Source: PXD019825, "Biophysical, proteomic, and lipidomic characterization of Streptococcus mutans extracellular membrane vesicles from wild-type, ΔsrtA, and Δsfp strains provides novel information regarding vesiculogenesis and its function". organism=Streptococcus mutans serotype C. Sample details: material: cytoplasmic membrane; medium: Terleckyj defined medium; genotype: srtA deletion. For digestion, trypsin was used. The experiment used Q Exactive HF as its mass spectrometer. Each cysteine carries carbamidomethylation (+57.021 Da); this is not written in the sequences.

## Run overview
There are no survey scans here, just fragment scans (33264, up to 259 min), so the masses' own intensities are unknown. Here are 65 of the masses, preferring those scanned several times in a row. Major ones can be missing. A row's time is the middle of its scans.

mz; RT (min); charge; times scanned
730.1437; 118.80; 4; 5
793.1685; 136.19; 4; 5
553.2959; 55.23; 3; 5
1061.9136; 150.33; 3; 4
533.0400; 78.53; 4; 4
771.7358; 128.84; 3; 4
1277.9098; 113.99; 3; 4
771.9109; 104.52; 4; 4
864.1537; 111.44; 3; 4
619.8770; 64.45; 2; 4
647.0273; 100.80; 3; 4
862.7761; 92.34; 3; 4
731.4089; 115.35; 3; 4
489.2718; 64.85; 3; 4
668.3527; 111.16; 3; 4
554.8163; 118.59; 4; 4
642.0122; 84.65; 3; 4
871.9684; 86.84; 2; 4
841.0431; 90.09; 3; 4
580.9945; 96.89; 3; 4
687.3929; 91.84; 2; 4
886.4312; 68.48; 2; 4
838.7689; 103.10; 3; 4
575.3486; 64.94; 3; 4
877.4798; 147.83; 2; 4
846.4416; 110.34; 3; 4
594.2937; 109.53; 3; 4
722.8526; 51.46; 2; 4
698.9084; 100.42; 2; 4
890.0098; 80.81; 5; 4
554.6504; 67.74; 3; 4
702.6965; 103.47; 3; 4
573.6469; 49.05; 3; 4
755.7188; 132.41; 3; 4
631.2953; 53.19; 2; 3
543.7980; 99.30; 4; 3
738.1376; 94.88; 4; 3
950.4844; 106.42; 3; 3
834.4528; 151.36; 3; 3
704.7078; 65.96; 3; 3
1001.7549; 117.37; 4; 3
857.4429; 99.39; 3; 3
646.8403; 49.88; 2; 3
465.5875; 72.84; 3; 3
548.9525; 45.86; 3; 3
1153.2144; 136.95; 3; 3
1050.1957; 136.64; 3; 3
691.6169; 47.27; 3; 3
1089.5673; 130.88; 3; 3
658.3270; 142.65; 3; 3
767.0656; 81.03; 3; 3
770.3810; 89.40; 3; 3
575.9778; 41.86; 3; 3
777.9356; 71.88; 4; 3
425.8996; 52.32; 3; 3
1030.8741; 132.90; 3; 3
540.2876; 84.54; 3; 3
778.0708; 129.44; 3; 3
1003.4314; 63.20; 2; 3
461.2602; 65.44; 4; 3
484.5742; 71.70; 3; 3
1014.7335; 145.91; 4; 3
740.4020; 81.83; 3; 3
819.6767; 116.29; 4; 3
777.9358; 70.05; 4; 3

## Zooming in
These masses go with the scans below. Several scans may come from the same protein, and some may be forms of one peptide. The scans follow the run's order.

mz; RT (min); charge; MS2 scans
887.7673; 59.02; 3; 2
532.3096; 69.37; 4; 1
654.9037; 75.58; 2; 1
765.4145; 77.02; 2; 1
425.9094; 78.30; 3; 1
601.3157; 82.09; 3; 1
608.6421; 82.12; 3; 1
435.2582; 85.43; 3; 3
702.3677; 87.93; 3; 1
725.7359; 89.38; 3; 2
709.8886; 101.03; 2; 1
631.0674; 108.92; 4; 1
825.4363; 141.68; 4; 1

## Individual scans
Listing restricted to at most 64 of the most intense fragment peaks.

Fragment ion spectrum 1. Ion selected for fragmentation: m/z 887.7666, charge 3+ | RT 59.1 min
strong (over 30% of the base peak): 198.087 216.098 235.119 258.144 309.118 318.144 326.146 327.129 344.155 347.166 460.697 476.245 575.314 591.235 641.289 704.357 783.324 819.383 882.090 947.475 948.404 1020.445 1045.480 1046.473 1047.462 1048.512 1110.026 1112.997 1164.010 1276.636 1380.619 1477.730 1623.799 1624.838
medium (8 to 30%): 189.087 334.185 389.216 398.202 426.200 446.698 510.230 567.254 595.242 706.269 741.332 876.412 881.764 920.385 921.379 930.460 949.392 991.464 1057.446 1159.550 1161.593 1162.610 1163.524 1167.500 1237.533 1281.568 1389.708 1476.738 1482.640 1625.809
Ranking: none found

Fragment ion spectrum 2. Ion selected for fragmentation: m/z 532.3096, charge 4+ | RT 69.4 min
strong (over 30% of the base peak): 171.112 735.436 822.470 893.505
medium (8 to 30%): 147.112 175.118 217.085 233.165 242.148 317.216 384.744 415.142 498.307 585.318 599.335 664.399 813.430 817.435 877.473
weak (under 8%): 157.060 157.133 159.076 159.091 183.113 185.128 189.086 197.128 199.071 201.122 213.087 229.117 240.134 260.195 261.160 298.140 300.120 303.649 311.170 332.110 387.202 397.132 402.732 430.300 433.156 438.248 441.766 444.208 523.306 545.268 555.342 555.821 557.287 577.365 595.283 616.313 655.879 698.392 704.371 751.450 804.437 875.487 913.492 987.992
Ranking: unknown

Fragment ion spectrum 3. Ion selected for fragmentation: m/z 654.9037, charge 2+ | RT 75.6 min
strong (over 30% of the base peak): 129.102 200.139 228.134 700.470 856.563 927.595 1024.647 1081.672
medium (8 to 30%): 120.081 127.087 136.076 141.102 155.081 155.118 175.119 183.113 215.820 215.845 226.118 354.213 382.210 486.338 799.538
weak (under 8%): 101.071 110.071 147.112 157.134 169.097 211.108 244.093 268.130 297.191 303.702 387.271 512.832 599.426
Ranking:
* NIGPAGVTIVIVR - very strong, 99%
Source protein: Phosphoserine aminotransferase (serC, Q8DSV3)
Interpreted peaks: 127.087 is internal GP-CO | 141.102 is internal PA-CO | 155.081 is internal GP | 169.097 is internal PA | 175.119 is y1 | 200.139 is a2 | 211.108 is b2-NH3 | 226.118 is internal GPA | 228.134 is b2 | 268.130 is b3-NH3 | 354.213 is a4 | 382.210 is b4 | 387.271 is y3 | 486.338 is y4 | 512.832 is y10^2 | 599.426 is y5 | 700.470 is y6 | 799.538 is y7 | 856.563 is y8 | 927.595 is y9 | 1024.647 is y10 | 1081.672 is y11

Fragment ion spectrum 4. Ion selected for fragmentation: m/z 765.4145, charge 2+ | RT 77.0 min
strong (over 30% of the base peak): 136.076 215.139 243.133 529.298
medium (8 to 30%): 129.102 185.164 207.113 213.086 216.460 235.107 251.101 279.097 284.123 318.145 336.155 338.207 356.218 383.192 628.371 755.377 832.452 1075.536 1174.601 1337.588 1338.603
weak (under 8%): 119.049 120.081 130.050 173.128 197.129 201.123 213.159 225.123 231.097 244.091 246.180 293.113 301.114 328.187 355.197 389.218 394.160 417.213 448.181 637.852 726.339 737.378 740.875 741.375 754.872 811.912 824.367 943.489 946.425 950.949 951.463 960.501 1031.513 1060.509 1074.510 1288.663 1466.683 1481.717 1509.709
Ranking:
* EILVDQGFVPGEVK - very strong, 99%
Source protein: PTS sugar transporter subunit IIB (IGS65_008840, A0AAX1K2C7)
Interpreted peaks: 120.081 is immonium F | 129.102 is y1-H2O | 215.139 is a2 | 225.123 is b2-H2O | 243.133 is b2 | 246.180 is y2 | 284.123 is internal PGE | 301.114 is internal DQG | 328.187 is internal LVD | 338.207 is b3-H2O | 356.218 is b3 | 383.192 is internal VPGE | 448.181 is internal DQGF | 529.298 is y5 | 628.371 is y6 | 737.378 is b7-H2O | 832.452 is y8 | 943.489 is y9-NH3 | 960.501 is y9 | 1075.536 is y10 | 1174.601 is y11

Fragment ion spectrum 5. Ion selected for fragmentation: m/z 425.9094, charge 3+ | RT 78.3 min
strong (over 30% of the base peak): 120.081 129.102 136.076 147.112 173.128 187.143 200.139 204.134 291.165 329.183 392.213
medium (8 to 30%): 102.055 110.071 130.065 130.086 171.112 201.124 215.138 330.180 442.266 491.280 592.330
Ranking:
* TLNLLETVTSGK - very strong, 99%
Source protein: Amino acid ABC transporter ATP-binding protein (IGS65_004090, A0AAX1K593)
Interpreted peaks: 102.055 is immonium E | 129.102 is y1-H2O | 130.086 is y1-NH3 | 147.112 is y1 | 173.128 is internal TV-CO | 187.143 is a2 | 201.124 is internal TV | 204.134 is y2 | 215.138 is b2 | 291.165 is y3 | 329.183 is b3 | 392.213 is y4 | 442.266 is b4 | 491.280 is y5 | 592.330 is y6

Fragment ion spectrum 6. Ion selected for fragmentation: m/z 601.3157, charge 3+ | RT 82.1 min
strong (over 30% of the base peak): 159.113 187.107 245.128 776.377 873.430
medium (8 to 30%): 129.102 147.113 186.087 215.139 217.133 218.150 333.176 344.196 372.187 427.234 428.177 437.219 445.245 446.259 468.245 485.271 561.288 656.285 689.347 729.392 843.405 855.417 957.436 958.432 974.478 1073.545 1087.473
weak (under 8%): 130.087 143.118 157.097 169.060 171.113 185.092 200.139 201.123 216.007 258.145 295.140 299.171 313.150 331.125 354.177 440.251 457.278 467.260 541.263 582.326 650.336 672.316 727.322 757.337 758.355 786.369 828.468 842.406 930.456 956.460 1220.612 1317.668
Ranking:
* SVANIPFVTPSQDLDAK - very strong, 99%
Source protein: Phosphoserine aminotransferase (serC, Q8DSV3)
Interpreted peaks: 129.102 is y1-H2O | 130.087 is y1-NH3 | 143.118 is internal VA-CO | 147.113 is y1 | 157.097 is internal PS-CO | 159.113 is a2 | 171.113 is internal VA | 185.092 is internal PS | 186.087 is internal AN | 187.107 is b2 | 200.139 is y2-H2O | 201.123 is y2-NH3 | 217.133 is internal PF-CO | 218.150 is y2 | 245.128 is internal PF | 258.145 is b3 | 295.140 is internal PSQ-H2O | 299.171 is internal ANI | 313.150 is internal PSQ | 331.125 is internal SQD | 333.176 is y3 | 344.196 is internal PFV | 354.177 is b4-H2O | 372.187 is b4 | 428.177 is internal PSQD | 437.219 is y8^2 | 445.245 is internal PFVT | 446.259 is y4 | 457.278 is a5 | 467.260 is b5-H2O | 468.245 is b5-NH3 | 485.271 is b5 | 541.263 is internal PSQDL | 561.288 is y5 | 582.326 is b6 | 650.336 is y12-H2O^2 | 656.285 is internal PSQDLD | 672.316 is y6-NH3 | 689.347 is y6 | 729.392 is b7 | 776.377 is y7 | 828.468 is b8 | 855.417 is y8-H2O | 873.430 is y8 | 956.460 is y9-H2O | 974.478 is y9 | 1073.545 is y10 | 1220.612 is y11 | 1317.668 is y12

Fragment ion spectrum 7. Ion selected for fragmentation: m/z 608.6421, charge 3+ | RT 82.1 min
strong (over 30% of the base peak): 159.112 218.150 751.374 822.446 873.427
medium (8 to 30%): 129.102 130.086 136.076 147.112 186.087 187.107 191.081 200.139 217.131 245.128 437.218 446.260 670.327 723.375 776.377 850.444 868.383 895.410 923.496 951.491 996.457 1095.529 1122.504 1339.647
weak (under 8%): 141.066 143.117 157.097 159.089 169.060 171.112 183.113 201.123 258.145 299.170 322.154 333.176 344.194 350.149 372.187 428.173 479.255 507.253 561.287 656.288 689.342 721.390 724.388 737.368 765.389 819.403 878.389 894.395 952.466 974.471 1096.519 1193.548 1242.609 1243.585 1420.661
Ranking: unidentified

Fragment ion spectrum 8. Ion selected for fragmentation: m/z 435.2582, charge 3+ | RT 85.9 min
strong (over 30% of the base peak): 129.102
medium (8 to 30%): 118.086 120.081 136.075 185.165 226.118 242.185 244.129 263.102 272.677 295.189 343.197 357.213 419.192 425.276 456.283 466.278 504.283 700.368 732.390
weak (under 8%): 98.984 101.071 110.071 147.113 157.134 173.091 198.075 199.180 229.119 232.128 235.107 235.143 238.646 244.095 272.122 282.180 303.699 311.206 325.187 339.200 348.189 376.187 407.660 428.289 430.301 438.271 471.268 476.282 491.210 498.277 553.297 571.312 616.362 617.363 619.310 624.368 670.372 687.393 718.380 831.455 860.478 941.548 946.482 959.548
Ranking:
* LKDFLDKVLNV - very strong, 99%
Source protein: Amino acid ABC transporter ATP-binding protein (IGS65_004090, A0AAX1K593)
Interpreted peaks: 118.086 is y1 | 120.081 is immonium F | 232.128 is y2 | 242.185 is b2 | 244.129 is b4-NH3^2 | 339.200 is b3-H2O | 343.197 is internal DKV | 357.213 is b3 | 376.187 is internal DFL | 456.283 is internal LDKV | 471.268 is b8-H2O^2 | 476.282 is a4 | 491.210 is internal DFLD | 504.283 is b4 | 617.363 is b5 | 670.372 is y6-NH3 | 687.393 is y6 | 732.390 is b6 | 860.478 is b7 | 941.548 is b8-H2O | 959.548 is b8

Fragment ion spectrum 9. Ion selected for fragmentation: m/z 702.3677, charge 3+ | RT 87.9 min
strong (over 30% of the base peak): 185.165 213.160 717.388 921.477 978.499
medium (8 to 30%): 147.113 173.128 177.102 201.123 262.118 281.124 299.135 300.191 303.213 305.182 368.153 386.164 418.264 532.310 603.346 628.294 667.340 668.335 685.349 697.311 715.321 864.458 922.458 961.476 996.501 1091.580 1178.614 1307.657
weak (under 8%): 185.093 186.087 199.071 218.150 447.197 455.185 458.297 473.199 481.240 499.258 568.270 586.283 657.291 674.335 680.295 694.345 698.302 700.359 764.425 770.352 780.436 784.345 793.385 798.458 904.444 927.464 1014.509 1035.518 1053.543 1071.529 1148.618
Ranking:
* VLSPSNSIESLGGFNANLSAK - very strong, 99%
Source protein: LD-carboxypeptidase (IGS65_006985, A0AAX1K178)
Interpreted peaks: 147.113 is y1 | 185.093 is internal SP | 185.165 is a2 | 186.087 is internal NA | 201.123 is y2-NH3 | 213.160 is b2 | 218.150 is y2 | 262.118 is internal FN | 281.124 is internal PSN-H2O | 299.135 is internal PSN | 300.191 is b3 | 305.182 is y3 | 386.164 is internal SPSN | 418.264 is y4 | 447.197 is internal FNAN | 481.240 is y10-NH3^2 | 532.310 is y5 | 603.346 is y6 | 628.294 is internal PSNSIE | 667.340 is b7-H2O | 685.349 is b7 | 700.359 is y7-NH3 | 717.388 is y7 | 864.458 is y8 | 904.444 is y9-NH3 | 921.477 is y9 | 961.476 is y10-NH3 | 978.499 is y10 | 996.501 is b10-H2O | 1014.509 is b10 | 1091.580 is y11 | 1178.614 is y12 | 1307.657 is y13

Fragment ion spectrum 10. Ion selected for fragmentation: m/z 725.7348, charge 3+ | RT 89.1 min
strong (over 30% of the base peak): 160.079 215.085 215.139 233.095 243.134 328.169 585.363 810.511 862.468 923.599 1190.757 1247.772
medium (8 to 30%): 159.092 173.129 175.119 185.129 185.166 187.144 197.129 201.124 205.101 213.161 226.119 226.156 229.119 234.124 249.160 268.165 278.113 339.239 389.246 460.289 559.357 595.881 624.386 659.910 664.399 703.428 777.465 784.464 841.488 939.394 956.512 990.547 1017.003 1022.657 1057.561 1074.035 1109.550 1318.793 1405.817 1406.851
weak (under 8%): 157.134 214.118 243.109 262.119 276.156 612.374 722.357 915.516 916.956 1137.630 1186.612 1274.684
Ranking:
* MTIYNFSAGPAVLPKPVLEK - very strong, 99%
Source protein: Phosphoserine aminotransferase (serC, Q8DSV3)
Interpreted peaks: 185.166 is internal VL-CO | 187.144 is internal TI-CO | 197.129 is internal PV | 205.101 is a2 | 213.161 is internal VL | 215.085 is b2-H2O | 215.139 is internal TI | 226.119 is internal AGP | 226.156 is internal PK | 233.095 is b2 | 234.124 is internal NF-CO | 243.134 is internal LE | 262.119 is internal NF | 268.165 is internal PAV | 276.156 is y2 | 278.113 is internal YN | 328.169 is b3-H2O | 339.239 is internal LPK | 389.246 is y3 | 585.363 is y5 | 595.881 is y11^2 | 624.386 is y12^2 | 659.910 is y13^2 | 703.428 is y14^2 | 810.511 is y7 | 915.516 is y17^2 | 923.599 is y8 | 1022.657 is y9 | 1190.757 is y11 | 1247.772 is y12 | 1318.793 is y13

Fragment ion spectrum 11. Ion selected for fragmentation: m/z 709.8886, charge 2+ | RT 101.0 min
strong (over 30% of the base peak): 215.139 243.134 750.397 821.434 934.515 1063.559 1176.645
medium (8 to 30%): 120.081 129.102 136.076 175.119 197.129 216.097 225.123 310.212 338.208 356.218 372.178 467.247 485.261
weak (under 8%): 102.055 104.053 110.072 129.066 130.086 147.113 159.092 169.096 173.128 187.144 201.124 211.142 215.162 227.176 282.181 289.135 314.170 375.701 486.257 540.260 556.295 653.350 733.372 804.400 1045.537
Ranking:
* EIIEIAPLAYMR - very strong, 99%
Source protein: PhoH-like protein (IGS65_000655, A0AAX1K2P1)
Interpreted peaks: 102.055 is a1 | 104.053 is immonium M | 136.076 is immonium Y | 169.096 is internal AP | 175.119 is y1 | 215.139 is a2 | 225.123 is b2-H2O | 227.176 is internal II | 243.134 is b2 | 282.181 is internal IAP | 289.135 is y2-NH3 | 314.170 is internal EIA | 338.208 is b3-H2O | 356.218 is b3 | 375.701 is y6^2 | 467.247 is b4-H2O | 485.261 is b4 | 540.260 is y4 | 653.350 is y5 | 733.372 is y6-NH3 | 750.397 is y6 | 804.400 is y7-NH3 | 821.434 is y7 | 934.515 is y8 | 1063.559 is y9 | 1176.645 is y10

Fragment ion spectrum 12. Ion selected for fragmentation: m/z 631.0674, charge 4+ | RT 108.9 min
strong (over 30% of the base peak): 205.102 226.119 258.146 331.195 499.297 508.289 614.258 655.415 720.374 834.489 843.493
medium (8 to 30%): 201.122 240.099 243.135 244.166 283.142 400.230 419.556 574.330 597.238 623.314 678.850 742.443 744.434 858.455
Ranking:
* SGLLYDFIEQSDFYTSPVKSPK - strong, 90%
Source protein: Phosphoserine aminotransferase (serC, Q8DSV3)
Interpreted peaks: 244.166 is y2 | 258.146 is b3 | 331.195 is y3 | 655.415 is y6 | 742.443 is y7 | 843.493 is y8

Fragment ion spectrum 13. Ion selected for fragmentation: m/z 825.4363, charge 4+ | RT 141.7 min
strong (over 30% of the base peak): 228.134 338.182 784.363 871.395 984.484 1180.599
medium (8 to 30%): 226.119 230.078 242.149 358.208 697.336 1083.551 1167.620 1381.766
Ranking:
* NIGPAGVTIVIVREDLLNDEPVLSSMLDYR - strong, 90%
Source protein: Phosphoserine aminotransferase (serC, Q8DSV3)
Interpreted peaks: 226.119 is internal GPA | 228.134 is b2 | 230.078 is internal ND | 338.182 is y2 | 697.336 is y5 | 784.363 is y6 | 871.395 is y7 | 984.484 is y8 | 1083.551 is y9 | 1180.599 is y10

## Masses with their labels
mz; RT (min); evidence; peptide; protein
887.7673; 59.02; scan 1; unknown; -
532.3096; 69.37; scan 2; unknown; -
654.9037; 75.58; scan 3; NIGPAGVTIVIVR; serC
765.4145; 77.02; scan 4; EILVDQGFVPGEVK; PTS sugar transporter subunit IIB (A0AAX1K2C7)
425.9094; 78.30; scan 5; TLNLLETVTSGK; Amino acid ABC transporter ATP-binding protein (A0AAX1K593)
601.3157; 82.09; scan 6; SVANIPFVTPSQDLDAK; serC
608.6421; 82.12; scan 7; unknown; -
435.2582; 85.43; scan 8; LKDFLDKVLNV; Amino acid ABC transporter ATP-binding protein (A0AAX1K593)
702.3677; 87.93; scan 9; VLSPSNSIESLGGFNANLSAK; LD-carboxypeptidase (A0AAX1K178)
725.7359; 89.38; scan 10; MTIYNFSAGPAVLPKPVLEK; serC
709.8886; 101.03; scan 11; EIIEIAPLAYMR; PhoH-like protein (A0AAX1K2P1)
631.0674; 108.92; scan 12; SGLLYDFIEQSDFYTSPVKSPK; serC
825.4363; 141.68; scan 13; NIGPAGVTIVIVREDLLNDEPVLSSMLDYR; serC

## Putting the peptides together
- Scans 3, 6, 10, 12 and 13: 5 peptides of Phosphoserine aminotransferase (serC, Q8DSV3). These scans cover residues 1-20, 200-229, 273-294 and 297-313 of its 363 residues.
- Scans 5 and 8: 2 peptides of Amino acid ABC transporter ATP-binding protein (IGS65_004090, A0AAX1K593). These scans cover residues 50-61 and 236-246 of its 246 residues.